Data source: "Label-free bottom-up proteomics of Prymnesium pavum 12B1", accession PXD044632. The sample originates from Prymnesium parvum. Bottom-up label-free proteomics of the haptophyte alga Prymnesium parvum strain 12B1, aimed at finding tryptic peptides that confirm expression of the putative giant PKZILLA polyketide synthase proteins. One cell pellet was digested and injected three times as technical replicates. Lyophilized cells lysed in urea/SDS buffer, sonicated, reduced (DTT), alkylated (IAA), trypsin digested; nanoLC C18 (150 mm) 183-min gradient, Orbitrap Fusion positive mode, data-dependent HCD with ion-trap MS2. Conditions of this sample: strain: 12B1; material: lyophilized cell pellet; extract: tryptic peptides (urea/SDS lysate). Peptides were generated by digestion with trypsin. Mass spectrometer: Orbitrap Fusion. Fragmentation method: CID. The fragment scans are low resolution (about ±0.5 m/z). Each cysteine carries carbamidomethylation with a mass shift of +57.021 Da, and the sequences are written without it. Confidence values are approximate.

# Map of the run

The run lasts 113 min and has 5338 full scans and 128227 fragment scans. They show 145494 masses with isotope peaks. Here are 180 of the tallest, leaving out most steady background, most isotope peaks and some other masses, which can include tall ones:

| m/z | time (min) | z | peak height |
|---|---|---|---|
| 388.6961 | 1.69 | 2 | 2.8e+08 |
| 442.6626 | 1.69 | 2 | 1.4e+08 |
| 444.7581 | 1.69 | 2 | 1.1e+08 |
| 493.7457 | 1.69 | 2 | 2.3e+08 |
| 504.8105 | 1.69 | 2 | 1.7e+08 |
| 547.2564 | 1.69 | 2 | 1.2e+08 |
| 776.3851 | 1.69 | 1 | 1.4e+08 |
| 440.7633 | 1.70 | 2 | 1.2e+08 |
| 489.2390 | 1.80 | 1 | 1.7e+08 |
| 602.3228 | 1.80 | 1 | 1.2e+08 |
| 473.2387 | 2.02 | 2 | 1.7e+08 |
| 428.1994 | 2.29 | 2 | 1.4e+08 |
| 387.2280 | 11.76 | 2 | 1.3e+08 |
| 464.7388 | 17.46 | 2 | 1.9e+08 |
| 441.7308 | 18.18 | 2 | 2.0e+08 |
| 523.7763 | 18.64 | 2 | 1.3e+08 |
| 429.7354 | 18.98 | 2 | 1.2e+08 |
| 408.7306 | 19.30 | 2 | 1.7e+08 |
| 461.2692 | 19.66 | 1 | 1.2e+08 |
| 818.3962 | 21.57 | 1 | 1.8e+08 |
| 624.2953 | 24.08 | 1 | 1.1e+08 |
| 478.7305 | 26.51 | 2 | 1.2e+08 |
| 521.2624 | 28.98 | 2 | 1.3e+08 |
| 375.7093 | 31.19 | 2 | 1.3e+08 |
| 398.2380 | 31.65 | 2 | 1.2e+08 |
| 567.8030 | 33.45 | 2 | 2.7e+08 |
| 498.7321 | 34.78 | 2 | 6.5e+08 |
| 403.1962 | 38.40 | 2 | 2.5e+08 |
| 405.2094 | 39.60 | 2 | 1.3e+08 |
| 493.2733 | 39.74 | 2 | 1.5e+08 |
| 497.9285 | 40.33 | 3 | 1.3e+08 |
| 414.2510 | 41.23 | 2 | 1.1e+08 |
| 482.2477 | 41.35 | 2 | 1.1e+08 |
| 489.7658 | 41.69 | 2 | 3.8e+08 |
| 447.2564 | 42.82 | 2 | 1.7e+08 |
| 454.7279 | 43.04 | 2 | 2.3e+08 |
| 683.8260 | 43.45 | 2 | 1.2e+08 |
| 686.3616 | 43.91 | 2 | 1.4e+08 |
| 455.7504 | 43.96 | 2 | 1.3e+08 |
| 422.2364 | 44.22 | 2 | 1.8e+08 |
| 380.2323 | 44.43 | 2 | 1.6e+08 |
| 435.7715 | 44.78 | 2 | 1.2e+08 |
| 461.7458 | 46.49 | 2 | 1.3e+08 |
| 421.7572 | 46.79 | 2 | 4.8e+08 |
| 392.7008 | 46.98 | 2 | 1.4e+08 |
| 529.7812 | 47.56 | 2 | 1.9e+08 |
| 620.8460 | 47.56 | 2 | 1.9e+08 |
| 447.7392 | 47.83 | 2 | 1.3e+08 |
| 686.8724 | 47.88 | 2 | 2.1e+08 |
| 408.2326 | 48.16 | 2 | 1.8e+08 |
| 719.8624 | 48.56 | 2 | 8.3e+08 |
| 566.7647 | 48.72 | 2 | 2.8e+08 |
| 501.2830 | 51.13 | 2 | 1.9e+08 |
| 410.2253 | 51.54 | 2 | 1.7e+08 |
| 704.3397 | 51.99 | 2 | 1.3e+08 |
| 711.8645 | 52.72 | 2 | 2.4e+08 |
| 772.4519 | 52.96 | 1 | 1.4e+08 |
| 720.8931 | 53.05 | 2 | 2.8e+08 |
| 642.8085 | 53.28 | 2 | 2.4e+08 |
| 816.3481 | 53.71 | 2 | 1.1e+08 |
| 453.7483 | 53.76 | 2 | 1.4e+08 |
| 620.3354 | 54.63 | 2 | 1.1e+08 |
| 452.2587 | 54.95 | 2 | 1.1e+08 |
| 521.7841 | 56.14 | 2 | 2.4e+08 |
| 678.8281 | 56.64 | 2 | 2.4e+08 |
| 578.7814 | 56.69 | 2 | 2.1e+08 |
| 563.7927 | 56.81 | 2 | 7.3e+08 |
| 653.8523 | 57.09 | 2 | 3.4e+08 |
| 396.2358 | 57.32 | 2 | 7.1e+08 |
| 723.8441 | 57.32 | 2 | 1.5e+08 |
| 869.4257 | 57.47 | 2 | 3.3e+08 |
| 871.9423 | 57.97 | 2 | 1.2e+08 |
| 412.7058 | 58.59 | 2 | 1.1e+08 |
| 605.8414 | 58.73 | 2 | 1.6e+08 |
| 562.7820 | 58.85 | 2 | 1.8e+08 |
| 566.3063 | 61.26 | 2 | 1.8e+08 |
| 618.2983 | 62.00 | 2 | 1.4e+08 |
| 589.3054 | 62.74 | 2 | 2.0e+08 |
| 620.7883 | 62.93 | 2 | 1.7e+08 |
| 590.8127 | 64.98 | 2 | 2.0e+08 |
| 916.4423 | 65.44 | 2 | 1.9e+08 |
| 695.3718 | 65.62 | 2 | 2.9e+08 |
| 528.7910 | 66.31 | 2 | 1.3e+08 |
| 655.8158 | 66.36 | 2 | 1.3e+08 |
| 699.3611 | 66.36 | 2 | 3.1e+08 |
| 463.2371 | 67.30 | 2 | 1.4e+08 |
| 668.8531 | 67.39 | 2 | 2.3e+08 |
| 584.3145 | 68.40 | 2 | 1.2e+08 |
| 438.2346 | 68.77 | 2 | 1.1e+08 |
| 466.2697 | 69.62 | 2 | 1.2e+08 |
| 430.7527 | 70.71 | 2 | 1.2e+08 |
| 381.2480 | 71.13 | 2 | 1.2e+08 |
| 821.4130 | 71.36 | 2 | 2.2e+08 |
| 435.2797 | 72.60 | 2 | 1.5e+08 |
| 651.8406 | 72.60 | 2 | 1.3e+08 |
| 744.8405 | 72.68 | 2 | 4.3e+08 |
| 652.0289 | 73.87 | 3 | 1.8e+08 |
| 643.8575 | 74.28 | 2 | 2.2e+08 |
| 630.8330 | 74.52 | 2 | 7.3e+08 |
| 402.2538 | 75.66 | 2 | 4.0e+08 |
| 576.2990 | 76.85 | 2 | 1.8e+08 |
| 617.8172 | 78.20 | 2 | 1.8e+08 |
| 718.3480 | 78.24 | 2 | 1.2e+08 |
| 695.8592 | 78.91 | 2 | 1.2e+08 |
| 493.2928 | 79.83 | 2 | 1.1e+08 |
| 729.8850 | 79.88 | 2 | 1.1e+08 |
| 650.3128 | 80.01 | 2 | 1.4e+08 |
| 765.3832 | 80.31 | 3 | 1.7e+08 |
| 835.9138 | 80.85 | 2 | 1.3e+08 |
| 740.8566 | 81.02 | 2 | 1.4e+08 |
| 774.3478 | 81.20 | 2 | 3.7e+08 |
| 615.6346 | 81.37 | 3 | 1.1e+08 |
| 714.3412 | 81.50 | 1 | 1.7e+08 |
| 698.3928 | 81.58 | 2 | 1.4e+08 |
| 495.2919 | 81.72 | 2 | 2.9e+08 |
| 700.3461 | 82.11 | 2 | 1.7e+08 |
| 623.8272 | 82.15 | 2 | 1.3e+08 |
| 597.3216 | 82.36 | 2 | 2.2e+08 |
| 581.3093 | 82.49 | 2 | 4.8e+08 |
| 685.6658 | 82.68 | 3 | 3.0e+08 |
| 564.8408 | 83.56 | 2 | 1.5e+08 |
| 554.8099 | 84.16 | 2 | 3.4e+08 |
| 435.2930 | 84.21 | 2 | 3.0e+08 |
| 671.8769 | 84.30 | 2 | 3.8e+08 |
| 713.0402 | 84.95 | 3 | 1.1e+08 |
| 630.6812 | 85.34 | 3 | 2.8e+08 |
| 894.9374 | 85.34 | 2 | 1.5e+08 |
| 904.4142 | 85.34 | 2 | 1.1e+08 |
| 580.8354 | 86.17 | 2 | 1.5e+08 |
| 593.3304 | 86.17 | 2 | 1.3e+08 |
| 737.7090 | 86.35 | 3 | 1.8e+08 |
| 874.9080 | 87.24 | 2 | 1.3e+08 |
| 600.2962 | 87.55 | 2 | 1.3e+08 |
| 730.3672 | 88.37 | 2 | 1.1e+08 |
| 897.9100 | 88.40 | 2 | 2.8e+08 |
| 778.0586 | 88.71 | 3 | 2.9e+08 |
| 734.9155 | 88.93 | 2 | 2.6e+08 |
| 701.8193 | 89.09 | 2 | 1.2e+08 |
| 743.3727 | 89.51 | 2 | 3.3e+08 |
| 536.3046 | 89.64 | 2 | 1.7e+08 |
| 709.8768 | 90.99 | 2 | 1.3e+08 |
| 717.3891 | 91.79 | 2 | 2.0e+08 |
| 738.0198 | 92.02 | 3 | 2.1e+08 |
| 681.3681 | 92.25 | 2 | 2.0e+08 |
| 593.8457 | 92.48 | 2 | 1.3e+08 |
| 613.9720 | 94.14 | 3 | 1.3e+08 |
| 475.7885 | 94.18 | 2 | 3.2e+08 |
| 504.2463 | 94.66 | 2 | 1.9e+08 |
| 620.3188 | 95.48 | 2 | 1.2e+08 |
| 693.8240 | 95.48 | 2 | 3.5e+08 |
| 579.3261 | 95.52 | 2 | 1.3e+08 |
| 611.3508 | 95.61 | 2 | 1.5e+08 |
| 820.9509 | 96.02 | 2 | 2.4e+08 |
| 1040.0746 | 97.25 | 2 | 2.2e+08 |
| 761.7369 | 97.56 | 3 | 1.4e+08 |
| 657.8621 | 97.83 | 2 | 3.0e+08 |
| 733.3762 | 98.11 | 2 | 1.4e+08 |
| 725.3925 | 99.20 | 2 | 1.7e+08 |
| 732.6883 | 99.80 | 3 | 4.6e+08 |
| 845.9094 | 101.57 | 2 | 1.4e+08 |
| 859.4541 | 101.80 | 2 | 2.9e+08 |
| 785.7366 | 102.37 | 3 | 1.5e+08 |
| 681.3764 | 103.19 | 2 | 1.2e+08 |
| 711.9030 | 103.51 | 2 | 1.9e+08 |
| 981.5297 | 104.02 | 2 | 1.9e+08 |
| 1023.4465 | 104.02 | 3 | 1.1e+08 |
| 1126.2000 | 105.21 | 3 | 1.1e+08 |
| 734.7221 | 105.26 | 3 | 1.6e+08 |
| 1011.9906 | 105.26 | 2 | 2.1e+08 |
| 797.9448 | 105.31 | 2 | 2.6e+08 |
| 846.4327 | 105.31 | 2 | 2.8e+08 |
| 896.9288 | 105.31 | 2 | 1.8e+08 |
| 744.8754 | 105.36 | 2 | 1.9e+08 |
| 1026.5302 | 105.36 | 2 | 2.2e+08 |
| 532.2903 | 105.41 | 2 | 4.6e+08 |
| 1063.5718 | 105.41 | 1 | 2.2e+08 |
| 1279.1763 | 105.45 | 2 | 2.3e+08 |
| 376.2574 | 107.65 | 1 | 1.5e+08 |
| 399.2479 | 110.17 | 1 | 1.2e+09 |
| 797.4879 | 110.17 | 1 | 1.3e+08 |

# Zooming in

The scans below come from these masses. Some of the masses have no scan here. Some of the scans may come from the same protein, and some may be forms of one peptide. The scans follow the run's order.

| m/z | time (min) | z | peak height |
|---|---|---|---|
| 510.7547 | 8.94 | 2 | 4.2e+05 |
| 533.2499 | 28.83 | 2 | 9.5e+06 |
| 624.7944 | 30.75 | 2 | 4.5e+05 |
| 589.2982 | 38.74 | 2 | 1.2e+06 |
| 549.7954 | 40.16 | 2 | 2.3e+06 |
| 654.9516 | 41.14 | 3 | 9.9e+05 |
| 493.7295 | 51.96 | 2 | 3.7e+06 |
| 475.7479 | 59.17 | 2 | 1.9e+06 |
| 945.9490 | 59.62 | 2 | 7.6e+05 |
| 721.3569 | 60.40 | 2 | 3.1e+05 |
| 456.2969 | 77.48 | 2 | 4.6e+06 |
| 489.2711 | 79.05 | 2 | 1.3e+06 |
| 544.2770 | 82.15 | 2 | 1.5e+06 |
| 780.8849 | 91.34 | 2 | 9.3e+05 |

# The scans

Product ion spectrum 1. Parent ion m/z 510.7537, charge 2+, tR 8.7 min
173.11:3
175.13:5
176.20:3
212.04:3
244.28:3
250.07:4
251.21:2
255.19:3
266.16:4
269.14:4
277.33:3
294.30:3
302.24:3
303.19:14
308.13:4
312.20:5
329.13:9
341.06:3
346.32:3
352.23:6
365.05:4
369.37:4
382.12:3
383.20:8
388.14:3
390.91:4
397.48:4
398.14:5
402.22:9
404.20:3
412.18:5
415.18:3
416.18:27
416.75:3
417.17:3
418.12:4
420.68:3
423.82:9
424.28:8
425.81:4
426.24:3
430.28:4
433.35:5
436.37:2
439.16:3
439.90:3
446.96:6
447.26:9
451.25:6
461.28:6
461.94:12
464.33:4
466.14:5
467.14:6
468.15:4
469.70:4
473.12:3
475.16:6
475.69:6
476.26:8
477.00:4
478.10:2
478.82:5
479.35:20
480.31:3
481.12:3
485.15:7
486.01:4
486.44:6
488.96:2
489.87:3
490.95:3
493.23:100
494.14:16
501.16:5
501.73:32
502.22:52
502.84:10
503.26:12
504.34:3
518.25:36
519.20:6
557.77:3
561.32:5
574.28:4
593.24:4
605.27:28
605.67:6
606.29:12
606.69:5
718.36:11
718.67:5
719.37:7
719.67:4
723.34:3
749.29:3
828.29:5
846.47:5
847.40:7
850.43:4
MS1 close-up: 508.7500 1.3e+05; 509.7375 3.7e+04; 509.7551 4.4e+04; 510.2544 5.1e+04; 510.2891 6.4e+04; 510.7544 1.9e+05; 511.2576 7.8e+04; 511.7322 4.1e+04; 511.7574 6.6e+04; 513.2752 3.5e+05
Peptide: SSQLSGGTQR (secure)
Source protein: ABC transporter domain-containing protein (AB1Y20_000011, A0AB34K776)
Fragment annotation: 404.20 = y3+, 461.28 = y4+, 518.25 = y5+, 605.27 = y6+, 423.82 = y8++, 416.18 = b4+, 503.26 = b5+, 398.14 = b4-H2O+, 303.19 = y2+ or b3+, 718.36 = y7+ or b8+, 502.22 = parent-H2O++, 504.34 = b5+ iso1, 519.20 = y5+ iso1

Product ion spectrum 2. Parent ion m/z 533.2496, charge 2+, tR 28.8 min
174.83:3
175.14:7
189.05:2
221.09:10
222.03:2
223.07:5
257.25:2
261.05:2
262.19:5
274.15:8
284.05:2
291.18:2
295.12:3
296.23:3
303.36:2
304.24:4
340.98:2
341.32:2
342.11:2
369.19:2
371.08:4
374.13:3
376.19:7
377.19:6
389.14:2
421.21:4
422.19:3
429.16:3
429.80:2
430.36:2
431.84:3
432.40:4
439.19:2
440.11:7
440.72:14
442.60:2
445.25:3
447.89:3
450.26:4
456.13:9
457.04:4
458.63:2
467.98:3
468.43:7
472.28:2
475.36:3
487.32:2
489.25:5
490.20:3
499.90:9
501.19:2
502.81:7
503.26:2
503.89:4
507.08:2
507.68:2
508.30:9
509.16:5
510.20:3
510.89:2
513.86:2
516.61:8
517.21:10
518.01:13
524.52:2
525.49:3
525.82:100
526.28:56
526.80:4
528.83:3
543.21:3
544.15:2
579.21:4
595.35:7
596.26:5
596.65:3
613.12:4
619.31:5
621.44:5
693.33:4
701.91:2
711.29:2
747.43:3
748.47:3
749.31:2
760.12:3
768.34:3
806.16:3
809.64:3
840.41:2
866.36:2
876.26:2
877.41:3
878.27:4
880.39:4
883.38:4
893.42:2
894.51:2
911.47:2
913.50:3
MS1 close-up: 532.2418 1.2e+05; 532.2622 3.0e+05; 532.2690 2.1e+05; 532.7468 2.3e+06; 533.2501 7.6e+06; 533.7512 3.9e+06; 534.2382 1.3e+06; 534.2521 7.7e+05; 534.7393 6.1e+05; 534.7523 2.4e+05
Peptide: unknown

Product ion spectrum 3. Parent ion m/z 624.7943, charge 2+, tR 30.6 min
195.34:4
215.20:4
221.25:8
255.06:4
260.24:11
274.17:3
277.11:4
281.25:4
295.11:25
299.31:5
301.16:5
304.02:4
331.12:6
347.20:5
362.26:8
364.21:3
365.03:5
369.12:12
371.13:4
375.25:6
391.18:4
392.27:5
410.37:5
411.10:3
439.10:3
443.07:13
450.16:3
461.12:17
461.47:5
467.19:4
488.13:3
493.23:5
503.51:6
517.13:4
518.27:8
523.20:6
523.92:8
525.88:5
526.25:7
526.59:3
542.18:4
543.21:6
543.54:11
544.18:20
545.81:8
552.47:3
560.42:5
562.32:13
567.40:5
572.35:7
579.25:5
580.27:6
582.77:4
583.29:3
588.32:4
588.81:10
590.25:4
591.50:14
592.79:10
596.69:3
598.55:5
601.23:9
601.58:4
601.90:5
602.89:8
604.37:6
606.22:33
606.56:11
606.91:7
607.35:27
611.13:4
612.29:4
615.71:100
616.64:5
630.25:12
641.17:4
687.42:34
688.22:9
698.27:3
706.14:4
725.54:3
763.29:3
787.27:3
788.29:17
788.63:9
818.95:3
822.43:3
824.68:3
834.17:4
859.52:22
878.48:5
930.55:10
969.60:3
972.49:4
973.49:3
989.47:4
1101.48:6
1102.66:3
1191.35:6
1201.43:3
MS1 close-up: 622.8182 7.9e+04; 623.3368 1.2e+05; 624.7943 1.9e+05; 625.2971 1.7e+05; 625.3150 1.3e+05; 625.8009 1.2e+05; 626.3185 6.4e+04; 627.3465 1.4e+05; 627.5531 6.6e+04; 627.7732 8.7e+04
Peptide: GTCAATGSPADLK (secure)
Source protein: ABC transporter domain-containing protein (AB1Y20_000011, A0AB34K776)
Fragment annotation: 260.24 = y2+, 375.25 = y3+, 543.54 = y5+, 630.25 = y6+, 687.42 = y7+, 788.29 = y8+, 859.52 = y9+, 930.55 = y10+, 461.12 = b5+, 562.32 = b6+, 989.47 = b11+, 612.29 = y6-H2O+, 301.16 = b3-H2O+, 443.07 = b5-H2O+, 544.18 = b6-H2O+, 601.23 = b7-H2O+, 362.26 = a4+, 615.71 = parent-H2O++

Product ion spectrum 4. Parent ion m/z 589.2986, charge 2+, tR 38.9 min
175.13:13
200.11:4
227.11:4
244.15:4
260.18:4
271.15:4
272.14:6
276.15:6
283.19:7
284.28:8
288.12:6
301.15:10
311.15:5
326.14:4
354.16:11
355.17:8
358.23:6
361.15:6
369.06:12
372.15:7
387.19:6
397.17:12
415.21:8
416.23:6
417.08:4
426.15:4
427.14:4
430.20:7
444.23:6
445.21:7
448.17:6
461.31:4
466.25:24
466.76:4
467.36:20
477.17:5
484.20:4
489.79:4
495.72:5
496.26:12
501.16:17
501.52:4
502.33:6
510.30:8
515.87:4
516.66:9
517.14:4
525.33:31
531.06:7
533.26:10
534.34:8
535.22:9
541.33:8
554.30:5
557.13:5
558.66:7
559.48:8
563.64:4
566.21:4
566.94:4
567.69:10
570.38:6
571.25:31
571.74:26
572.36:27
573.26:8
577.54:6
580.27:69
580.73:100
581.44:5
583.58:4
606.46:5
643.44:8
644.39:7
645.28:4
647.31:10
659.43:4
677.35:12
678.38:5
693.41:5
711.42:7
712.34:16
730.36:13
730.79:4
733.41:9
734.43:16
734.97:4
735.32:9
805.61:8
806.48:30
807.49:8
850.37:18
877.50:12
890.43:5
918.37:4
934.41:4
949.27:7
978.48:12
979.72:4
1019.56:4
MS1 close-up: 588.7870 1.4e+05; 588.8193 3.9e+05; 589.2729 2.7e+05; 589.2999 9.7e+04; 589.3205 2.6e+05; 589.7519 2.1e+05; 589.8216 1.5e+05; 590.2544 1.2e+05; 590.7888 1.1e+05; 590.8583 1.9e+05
Peptide: GAATFSAAPSAAR (secure)
Source protein: ABC transporter domain-containing protein (AB1Y20_000011, A0AB34K776)
Fragment annotation: 175.13 = y1+, 501.16 = y5+, 572.36 = y6+, 643.44 = y7+, 730.36 = y8+, 877.50 = y9+, 978.48 = y10+, 525.33 = y11++, 200.11 = b3+, 301.15 = b4+, 448.17 = b5+, 535.22 = b6+, 677.35 = b8+, 387.19 = y4-NH3+, 554.30 = y6-H2O+, 712.34 = y8-H2O+, 283.19 = b4-H2O+, 430.20 = b5-H2O+, 580.73 = parent-H2O++, 573.26 = y6+ iso1, 678.38 = b8+ iso1

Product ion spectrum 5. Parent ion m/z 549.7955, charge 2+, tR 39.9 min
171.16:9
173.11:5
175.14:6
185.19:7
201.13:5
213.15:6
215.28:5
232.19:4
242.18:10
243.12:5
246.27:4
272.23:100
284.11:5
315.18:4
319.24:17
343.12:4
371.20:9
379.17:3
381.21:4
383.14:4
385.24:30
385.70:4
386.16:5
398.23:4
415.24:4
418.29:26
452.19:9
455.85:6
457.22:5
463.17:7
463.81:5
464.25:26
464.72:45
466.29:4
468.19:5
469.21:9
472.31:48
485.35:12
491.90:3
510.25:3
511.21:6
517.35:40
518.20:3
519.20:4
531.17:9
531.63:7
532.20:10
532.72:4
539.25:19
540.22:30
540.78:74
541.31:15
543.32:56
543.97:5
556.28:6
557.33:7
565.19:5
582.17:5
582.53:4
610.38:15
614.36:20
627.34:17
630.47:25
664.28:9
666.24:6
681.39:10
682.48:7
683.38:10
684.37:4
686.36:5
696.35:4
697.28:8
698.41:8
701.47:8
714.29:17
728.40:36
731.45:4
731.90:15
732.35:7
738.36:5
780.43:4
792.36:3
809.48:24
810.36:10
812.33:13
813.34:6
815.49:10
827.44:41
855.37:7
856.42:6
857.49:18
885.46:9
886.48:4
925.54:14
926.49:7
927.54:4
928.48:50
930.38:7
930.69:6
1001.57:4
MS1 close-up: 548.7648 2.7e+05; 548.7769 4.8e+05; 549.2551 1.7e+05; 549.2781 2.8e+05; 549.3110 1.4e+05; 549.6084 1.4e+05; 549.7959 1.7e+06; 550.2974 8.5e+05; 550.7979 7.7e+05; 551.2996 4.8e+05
Peptide: AVAENAASLPR (secure)
Source protein: Activator of Hsp90 ATPase AHSA1-like N-terminal domain-containing protein (AB1Y20_022890, A0AB34JCA8)
Fragment annotation: 175.14 = y1+, 272.23 = y2+, 385.24 = y3+, 472.31 = y4+, 543.32 = y5+, 614.36 = y6+, 728.40 = y7+, 857.49 = y8+, 928.48 = y9+, 464.72 = y9++, 171.16 = b2+, 242.18 = b3+, 371.20 = b4+, 485.35 = b5+, 556.28 = b6+, 627.34 = b7+, 714.29 = b8+, 827.44 = b9+, 468.19 = b5-NH3+, 539.25 = b6-NH3+, 696.35 = b8-H2O+, 697.28 = b8-NH3+, 809.48 = b9-H2O+, 343.12 = a4+, 457.22 = a5+, 686.36 = a8+, 540.78 = parent-H2O++

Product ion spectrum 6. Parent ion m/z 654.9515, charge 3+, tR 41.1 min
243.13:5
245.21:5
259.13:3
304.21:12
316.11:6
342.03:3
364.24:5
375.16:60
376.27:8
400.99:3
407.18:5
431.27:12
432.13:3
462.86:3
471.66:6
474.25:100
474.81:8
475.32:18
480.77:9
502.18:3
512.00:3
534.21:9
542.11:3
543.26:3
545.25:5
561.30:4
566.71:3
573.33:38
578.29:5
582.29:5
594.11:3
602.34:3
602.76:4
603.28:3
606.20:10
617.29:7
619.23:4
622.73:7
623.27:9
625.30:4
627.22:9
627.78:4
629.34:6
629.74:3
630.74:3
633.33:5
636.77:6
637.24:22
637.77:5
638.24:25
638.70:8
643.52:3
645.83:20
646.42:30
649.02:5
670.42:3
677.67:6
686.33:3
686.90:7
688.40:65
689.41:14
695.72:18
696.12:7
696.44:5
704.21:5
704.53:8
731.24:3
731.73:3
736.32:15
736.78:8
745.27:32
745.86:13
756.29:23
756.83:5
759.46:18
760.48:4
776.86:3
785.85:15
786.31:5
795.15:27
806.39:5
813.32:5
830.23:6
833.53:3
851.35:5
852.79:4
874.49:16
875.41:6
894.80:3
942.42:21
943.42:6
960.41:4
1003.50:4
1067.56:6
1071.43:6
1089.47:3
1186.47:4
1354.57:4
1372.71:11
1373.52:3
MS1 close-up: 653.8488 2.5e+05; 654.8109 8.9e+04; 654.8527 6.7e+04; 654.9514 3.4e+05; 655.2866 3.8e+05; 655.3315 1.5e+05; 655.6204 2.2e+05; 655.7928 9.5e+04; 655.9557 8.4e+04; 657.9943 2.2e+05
Peptide: EETREEGEEDADVVAER (secure)
Source protein: ABC transporter domain-containing protein (AB1Y20_000011, A0AB34K776)
Fragment annotation: 304.21 = y2+, 375.16 = y3+, 474.25 = y4+, 573.33 = y5+, 688.40 = y6+, 759.46 = y7+, 874.49 = y8+, 1003.50 = y9+, 259.13 = b2+, 960.41 = b8+, 480.77 = b8++, 1089.47 = b9+, 545.25 = b9++, 602.76 = b10++, 638.24 = b11++, 695.72 = b12++, 745.27 = b13++, 795.15 = b14++, 670.42 = y6-H2O+, 627.22 = b5-H2O+, 756.29 = b6-H2O+, 813.32 = b7-H2O+, 942.42 = b8-H2O+, 1071.43 = b9-H2O+, 1186.47 = b10-H2O+, 736.32 = b13-H2O++, 785.85 = b14-H2O++, 376.27 = y3+ iso1, 689.41 = y6+ iso1, 760.48 = y7+ iso1, 875.41 = y8+ iso1

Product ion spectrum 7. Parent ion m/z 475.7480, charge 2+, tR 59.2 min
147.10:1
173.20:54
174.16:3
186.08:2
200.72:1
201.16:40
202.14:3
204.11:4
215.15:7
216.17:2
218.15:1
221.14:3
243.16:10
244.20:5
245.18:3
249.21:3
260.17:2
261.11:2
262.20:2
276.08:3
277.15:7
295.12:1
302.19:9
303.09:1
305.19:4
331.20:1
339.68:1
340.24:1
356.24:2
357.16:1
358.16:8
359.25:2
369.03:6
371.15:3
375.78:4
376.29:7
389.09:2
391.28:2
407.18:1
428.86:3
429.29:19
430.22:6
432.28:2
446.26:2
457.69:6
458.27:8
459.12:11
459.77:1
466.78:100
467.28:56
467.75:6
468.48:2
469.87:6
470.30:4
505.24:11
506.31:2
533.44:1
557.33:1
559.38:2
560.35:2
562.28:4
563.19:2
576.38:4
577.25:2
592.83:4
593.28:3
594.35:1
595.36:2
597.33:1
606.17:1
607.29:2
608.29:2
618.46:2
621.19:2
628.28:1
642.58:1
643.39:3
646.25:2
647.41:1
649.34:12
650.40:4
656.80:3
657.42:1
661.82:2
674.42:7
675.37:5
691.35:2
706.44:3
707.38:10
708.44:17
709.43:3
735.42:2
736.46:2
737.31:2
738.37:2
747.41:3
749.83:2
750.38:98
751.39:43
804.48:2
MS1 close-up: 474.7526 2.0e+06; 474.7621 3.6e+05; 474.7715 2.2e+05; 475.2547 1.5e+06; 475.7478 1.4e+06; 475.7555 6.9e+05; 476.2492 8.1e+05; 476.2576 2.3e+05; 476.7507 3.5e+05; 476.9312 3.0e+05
Peptide: SITSWATGK (secure)
Source protein: Activator of Hsp90 ATPase AHSA1-like N-terminal domain-containing protein (AB1Y20_022890, A0AB34JCA8)
Fragment annotation: 204.11 = y2+, 305.19 = y3+, 376.29 = y4+, 562.28 = y5+, 649.34 = y6+, 750.38 = y7+, 201.16 = b2+, 302.19 = b3+, 747.41 = b7+, 358.16 = y4-H2O+, 371.15 = b4-H2O+, 173.20 = a2+, 466.78 = parent-H2O++, 650.40 = y6+ iso1, 751.39 = y7+ iso1

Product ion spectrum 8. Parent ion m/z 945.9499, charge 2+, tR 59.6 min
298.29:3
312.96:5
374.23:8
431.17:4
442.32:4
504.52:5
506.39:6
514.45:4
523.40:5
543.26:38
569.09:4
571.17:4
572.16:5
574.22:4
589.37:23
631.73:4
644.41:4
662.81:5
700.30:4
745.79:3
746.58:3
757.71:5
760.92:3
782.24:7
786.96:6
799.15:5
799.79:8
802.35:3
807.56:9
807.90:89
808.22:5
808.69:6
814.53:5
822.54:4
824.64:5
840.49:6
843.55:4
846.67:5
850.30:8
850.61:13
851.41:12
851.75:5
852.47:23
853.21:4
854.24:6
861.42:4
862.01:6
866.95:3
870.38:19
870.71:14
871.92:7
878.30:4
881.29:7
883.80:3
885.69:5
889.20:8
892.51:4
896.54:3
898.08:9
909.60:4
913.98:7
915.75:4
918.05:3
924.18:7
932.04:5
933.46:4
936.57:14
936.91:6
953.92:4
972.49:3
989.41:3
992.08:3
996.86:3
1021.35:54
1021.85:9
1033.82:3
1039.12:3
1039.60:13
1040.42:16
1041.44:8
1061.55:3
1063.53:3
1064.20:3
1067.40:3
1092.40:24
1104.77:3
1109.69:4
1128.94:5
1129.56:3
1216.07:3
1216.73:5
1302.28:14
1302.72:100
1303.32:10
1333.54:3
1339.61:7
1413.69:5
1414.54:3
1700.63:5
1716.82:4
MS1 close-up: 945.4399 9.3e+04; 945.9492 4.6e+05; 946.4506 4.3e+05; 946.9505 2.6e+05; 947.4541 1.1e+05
Peptide: YLPSQPIAPAASCSGDTR (secure)
Source protein: ABC transporter domain-containing protein (AB1Y20_000011, A0AB34K776)
Fragment annotation: 782.24 = y7+, 1021.35 = y10+, 1092.40 = y11+, 1302.72 = y13+, 807.90 = y16++, 374.23 = b3+, 589.37 = b5+, 870.38 = b8+, 1109.69 = b11+, 1716.82 = b17+, 431.17 = y4-NH3+, 1413.69 = y14-NH3+, 571.17 = b5-H2O+, 572.16 = b5-NH3+, 852.47 = b8-H2O+, 1339.61 = b13-NH3+, 1414.54 = y14-NH3+ iso1

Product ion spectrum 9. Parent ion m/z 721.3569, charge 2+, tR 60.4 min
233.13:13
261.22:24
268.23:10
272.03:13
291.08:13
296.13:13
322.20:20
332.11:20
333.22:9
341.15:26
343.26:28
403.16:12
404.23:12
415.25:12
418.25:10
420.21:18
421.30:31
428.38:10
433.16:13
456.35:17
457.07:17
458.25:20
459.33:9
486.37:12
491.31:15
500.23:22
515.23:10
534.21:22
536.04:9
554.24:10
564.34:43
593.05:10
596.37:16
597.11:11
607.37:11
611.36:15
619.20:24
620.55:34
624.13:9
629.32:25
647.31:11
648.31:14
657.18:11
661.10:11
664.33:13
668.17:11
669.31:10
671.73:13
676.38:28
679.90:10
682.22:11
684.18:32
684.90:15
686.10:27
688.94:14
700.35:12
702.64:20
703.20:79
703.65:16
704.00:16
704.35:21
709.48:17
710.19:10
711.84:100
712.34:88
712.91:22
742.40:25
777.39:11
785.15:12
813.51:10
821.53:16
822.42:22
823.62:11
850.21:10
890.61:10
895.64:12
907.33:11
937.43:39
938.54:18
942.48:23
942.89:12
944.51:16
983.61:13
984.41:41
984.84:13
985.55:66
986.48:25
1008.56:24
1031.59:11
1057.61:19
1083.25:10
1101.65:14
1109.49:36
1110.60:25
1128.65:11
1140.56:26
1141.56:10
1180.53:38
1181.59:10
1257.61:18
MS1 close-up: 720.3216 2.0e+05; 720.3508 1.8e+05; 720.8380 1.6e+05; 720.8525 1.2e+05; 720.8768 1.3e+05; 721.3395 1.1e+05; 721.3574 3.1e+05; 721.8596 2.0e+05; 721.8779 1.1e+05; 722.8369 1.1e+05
Peptide: PSEADSLLNSSPPK (secure)
Source protein: ABC transporter domain-containing protein (AB1Y20_000011, A0AB34K776)
Fragment annotation: 341.15 = y3+, 515.23 = y5+, 629.32 = y6+, 742.40 = y7+, 942.48 = y9+, 1057.61 = y10+, 1128.65 = y11+, 1257.61 = y12+, 500.23 = b5+, 700.35 = b7+, 813.51 = b8+, 296.13 = b3-H2O+, 682.22 = b7-H2O+, 1180.53 = b12-H2O+, 428.38 = y4+ or y8++, 712.34 = parent-H2O++, 1181.59 = b12-H2O+ iso1

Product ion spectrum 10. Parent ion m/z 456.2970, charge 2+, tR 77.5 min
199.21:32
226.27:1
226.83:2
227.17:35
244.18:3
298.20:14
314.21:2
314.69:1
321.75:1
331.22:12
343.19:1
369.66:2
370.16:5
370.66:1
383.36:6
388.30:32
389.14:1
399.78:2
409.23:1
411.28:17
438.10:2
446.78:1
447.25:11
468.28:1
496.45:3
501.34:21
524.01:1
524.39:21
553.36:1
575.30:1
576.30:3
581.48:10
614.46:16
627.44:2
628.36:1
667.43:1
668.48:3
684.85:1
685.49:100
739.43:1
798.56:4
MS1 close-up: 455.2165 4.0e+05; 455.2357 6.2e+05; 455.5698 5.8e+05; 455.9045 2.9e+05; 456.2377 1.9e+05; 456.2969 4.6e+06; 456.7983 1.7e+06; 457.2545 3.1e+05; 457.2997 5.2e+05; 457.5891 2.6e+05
Peptide: IIALLGSPK (uncertain); alternatively LLALLGSPK (outside chance)
Source protein: ABC transporter domain-containing protein (AB1Y20_000011, A0AB34K776)
Fragment annotation under the best match: 244.18 = y2+, 331.22 = y3+, 388.30 = y4+, 501.34 = y5+, 614.46 = y6+, 685.49 = y7+, 798.56 = y8+, 227.17 = b2+, 298.20 = b3+, 411.28 = b4+, 524.39 = b5+, 581.48 = b6+, 370.16 = y4-H2O+, 199.21 = a2+, 383.36 = a4+, 496.45 = a5+, 447.25 = parent-H2O++, 389.14 = y4+ iso1

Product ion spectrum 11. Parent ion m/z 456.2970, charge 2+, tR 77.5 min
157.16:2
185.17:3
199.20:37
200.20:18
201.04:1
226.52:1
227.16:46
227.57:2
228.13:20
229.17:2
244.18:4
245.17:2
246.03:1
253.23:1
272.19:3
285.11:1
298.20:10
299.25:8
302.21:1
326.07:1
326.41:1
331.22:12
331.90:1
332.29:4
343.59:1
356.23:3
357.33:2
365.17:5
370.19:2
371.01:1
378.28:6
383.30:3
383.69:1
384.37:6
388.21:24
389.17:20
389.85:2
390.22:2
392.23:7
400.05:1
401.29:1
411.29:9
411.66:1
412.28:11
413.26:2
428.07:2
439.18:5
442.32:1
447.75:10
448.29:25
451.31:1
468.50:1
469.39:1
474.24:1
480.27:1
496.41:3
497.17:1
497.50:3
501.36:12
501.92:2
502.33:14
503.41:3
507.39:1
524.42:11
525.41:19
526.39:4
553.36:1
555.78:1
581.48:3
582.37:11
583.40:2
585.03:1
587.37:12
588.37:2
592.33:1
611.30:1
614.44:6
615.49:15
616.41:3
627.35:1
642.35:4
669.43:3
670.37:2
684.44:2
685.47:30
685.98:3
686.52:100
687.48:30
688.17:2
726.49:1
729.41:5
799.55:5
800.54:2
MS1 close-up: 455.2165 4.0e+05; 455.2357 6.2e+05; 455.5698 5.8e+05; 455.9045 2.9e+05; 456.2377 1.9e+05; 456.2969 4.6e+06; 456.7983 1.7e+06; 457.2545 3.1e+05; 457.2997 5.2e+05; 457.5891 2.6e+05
Peptide: IIALLGSPK (uncertain); alternatively LLALLGSPK (outside chance)
Source protein: ABC transporter domain-containing protein (AB1Y20_000011, A0AB34K776)
Fragment annotation under the best match: 244.18 = y2+, 331.22 = y3+, 388.21 = y4+, 501.36 = y5+, 614.44 = y6+, 685.47 = y7+, 227.16 = b2+, 298.20 = b3+, 411.29 = b4+, 524.42 = b5+, 581.48 = b6+, 370.19 = y4-H2O+, 199.20 = a2+, 383.30 = a4+, 496.41 = a5+

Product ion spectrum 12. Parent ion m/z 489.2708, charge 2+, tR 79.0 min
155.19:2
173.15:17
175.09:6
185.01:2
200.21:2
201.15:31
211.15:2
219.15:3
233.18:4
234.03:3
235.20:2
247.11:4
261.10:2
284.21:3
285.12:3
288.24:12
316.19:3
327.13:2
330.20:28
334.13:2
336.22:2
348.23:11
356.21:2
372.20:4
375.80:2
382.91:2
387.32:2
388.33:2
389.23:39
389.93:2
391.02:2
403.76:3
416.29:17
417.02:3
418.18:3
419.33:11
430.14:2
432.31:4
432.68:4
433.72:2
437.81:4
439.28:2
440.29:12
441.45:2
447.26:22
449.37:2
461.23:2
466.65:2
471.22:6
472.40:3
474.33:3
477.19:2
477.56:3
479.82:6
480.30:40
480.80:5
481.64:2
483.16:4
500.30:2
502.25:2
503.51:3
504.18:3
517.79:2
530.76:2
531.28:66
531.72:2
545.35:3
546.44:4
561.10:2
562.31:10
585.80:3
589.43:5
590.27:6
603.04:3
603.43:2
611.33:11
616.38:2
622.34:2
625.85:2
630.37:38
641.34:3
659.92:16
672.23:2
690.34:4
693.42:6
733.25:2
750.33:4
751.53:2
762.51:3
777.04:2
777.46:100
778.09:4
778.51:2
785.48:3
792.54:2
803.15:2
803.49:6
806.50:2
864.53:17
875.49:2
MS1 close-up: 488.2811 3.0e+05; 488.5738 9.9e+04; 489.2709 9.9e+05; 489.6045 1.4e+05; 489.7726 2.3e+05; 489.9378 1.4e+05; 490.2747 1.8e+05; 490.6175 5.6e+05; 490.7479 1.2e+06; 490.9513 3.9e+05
Peptide: LSFVDQLR (secure)
Source protein: ABC transporter domain-containing protein (AB1Y20_000011, A0AB34K776)
Fragment annotation: 175.09 = y1+, 288.24 = y2+, 416.29 = y3+, 531.28 = y4+, 630.37 = y5+, 777.46 = y6+, 389.23 = y6++, 864.53 = y7+, 201.15 = b2+, 348.23 = b3+, 447.26 = b4+, 562.31 = b5+, 690.34 = b6+, 803.49 = b7+, 330.20 = b3-H2O+, 785.48 = b7-H2O+, 173.15 = a2+, 419.33 = a4+, 480.30 = parent-H2O++

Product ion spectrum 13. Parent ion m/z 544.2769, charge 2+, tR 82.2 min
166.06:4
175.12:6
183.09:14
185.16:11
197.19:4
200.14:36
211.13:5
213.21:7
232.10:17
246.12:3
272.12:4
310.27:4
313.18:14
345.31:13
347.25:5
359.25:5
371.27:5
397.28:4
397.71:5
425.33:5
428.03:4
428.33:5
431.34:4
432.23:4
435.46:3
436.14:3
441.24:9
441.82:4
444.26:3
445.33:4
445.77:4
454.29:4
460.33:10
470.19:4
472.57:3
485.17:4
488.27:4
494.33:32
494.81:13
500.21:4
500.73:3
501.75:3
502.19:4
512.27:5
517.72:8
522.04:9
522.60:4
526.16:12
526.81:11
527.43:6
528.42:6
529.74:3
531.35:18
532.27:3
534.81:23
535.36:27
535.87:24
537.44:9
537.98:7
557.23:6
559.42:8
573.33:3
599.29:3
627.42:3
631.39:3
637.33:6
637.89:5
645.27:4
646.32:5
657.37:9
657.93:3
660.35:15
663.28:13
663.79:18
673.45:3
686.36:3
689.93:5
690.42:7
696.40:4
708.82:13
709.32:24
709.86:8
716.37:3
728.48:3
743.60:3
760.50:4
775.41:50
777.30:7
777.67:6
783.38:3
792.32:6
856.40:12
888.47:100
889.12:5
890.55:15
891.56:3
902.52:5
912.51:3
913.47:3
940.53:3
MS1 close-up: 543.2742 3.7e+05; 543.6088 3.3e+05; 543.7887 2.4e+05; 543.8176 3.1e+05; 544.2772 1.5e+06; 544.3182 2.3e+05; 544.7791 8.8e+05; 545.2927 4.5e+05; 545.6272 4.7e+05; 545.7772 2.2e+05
Peptide: AQLDEWLGR (secure)
Source protein: ABC transporter domain-containing protein (AB1Y20_000011, A0AB34K776)
Fragment annotation: 175.12 = y1+, 232.10 = y2+, 345.31 = y3+, 531.35 = y4+, 660.35 = y5+, 775.41 = y6+, 888.47 = y7+, 200.14 = b2+, 313.18 = b3+, 557.23 = b5+, 856.40 = b7+, 913.47 = b8+, 183.09 = b2-NH3+, 535.36 = parent-H2O++, 532.27 = y4+ iso1

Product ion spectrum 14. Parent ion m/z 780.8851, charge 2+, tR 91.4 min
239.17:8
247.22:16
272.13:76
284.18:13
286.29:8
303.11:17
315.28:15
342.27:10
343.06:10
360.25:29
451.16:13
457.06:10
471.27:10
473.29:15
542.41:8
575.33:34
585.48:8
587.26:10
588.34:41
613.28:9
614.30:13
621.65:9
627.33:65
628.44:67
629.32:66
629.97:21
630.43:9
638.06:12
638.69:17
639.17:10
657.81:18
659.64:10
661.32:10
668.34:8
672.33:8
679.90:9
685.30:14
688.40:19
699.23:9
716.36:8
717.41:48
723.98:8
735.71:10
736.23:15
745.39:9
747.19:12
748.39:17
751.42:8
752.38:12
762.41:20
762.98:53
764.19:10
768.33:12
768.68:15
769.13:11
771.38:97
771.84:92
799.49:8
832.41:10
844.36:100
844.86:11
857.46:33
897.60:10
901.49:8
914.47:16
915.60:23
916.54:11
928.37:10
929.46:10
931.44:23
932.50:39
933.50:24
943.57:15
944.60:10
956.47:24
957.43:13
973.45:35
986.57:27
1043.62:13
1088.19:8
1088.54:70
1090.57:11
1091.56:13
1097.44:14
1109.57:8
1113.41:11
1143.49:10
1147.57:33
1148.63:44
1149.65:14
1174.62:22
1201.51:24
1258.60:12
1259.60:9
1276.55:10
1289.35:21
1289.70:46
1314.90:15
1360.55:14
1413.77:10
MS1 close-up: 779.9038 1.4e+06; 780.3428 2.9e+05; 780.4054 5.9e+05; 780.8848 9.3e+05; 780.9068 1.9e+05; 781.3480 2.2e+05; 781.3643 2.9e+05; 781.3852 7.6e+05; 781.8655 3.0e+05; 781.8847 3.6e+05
Peptide: FVLLDEPTAGMDPR (secure)
Source protein: ABC transporter domain-containing protein (AB1Y20_000011, A0AB34K776)
Fragment annotation: 272.13 = y2+, 575.33 = y5+, 844.36 = y8+, 973.45 = y9+, 1088.54 = y10+, 1201.51 = y11+, 657.81 = y12++, 1413.77 = y13+, 247.22 = b2+, 360.25 = b3+, 473.29 = b4+, 588.34 = b5+, 717.41 = b6+, 915.60 = b8+, 986.57 = b9+, 1043.62 = b10+, 1174.62 = b11+, 1289.70 = b12+, 956.47 = y9-NH3+, 342.27 = b3-H2O+, 771.84 = parent-H2O++, 916.54 = b8+ iso1, 957.43 = y9-NH3+ iso1

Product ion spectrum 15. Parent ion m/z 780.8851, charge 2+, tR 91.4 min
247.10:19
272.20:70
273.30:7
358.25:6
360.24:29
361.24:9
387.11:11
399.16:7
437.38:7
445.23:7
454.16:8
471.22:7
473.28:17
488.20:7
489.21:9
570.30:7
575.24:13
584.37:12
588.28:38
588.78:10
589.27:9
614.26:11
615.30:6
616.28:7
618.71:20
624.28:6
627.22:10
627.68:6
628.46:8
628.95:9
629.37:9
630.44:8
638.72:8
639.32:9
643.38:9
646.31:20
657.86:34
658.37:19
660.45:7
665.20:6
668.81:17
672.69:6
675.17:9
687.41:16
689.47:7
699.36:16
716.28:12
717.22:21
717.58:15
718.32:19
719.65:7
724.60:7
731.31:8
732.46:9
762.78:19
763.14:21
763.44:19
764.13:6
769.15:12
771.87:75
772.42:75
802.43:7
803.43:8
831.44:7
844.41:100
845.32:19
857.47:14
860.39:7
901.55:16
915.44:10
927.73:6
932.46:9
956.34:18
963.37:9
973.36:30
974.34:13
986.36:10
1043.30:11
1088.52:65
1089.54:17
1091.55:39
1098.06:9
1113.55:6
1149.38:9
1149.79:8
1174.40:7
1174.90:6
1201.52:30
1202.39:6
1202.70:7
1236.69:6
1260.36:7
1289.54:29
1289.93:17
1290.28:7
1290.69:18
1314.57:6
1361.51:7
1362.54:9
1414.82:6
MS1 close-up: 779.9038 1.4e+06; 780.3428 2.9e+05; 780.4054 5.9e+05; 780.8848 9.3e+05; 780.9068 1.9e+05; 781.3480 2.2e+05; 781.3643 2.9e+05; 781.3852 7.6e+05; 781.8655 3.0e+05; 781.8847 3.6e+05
The same precursor as scan 14 and at about the same time. Recurring here: scan 14's b12+, y2+, y5+, y8+, y9+, y10+, y11+ and y12++.
Peptide: FVLLDEPTAGMDPR (secure)
Source protein: ABC transporter domain-containing protein (AB1Y20_000011, A0AB34K776)
Fragment annotation: 272.20 = y2+, 387.11 = y3+, 575.24 = y5+, 646.31 = y6+, 844.41 = y8+, 973.36 = y9+, 1088.52 = y10+, 1201.52 = y11+, 1314.57 = y12+, 657.86 = y12++, 247.10 = b2+, 360.24 = b3+, 473.28 = b4+, 588.28 = b5+, 915.44 = b8+, 1289.54 = b12+, 570.30 = b5-H2O+, 699.36 = b6-H2O+, 445.23 = a4+, 689.47 = a6+, 771.87 = parent-H2O++, 361.24 = b3+ iso1, 845.32 = y8+ iso1, 974.34 = y9+ iso1, 1089.54 = y10+ iso1, 1202.39 = y11+ iso1

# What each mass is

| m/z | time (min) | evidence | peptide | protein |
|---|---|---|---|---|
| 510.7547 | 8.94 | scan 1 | SSQLSGGTQR | ABC transporter domain-containing protein (A0AB34K776) |
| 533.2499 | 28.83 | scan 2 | unassigned | - |
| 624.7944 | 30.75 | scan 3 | GTCAATGSPADLK | ABC transporter domain-containing protein (A0AB34K776) |
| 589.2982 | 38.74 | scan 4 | GAATFSAAPSAAR | ABC transporter domain-containing protein (A0AB34K776) |
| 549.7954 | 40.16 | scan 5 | AVAENAASLPR | Activator of Hsp90 ATPase AHSA1-like N-terminal domain-containing protein (A0AB34JCA8) |
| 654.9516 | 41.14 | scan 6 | EETREEGEEDADVVAER | ABC transporter domain-containing protein (A0AB34K776) |
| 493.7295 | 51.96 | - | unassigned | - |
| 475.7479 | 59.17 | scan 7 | SITSWATGK | Activator of Hsp90 ATPase AHSA1-like N-terminal domain-containing protein (A0AB34JCA8) |
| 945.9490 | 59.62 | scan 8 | YLPSQPIAPAASCSGDTR | ABC transporter domain-containing protein (A0AB34K776) |
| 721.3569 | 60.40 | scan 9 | PSEADSLLNSSPPK | ABC transporter domain-containing protein (A0AB34K776) |
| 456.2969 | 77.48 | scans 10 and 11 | IIALLGSPK (I or L uncertain) | ABC transporter domain-containing protein (A0AB34K776) |
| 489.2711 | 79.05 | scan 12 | LSFVDQLR | ABC transporter domain-containing protein (A0AB34K776) |
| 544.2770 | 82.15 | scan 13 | AQLDEWLGR | ABC transporter domain-containing protein (A0AB34K776) |
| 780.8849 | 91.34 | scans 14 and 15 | FVLLDEPTAGMDPR | ABC transporter domain-containing protein (A0AB34K776) |

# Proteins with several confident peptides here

- Scans 1, 3, 4, 6, 8, 9, 10, 11, 12, 13, 14 and 15: 10 peptides of ABC transporter domain-containing protein (AB1Y20_000011, A0AB34K776). These scans cover residues 2-28, 87-104, 617-625, 650-672, 713-725, 840-847, 1298-1314 and 1468-1477 of its 1673 residues.
- Scans 5 and 7: 2 peptides of Activator of Hsp90 ATPase AHSA1-like N-terminal domain-containing protein (AB1Y20_022890, A0AB34JCA8). These scans cover residues 6-14 and 127-137 of its 505 residues.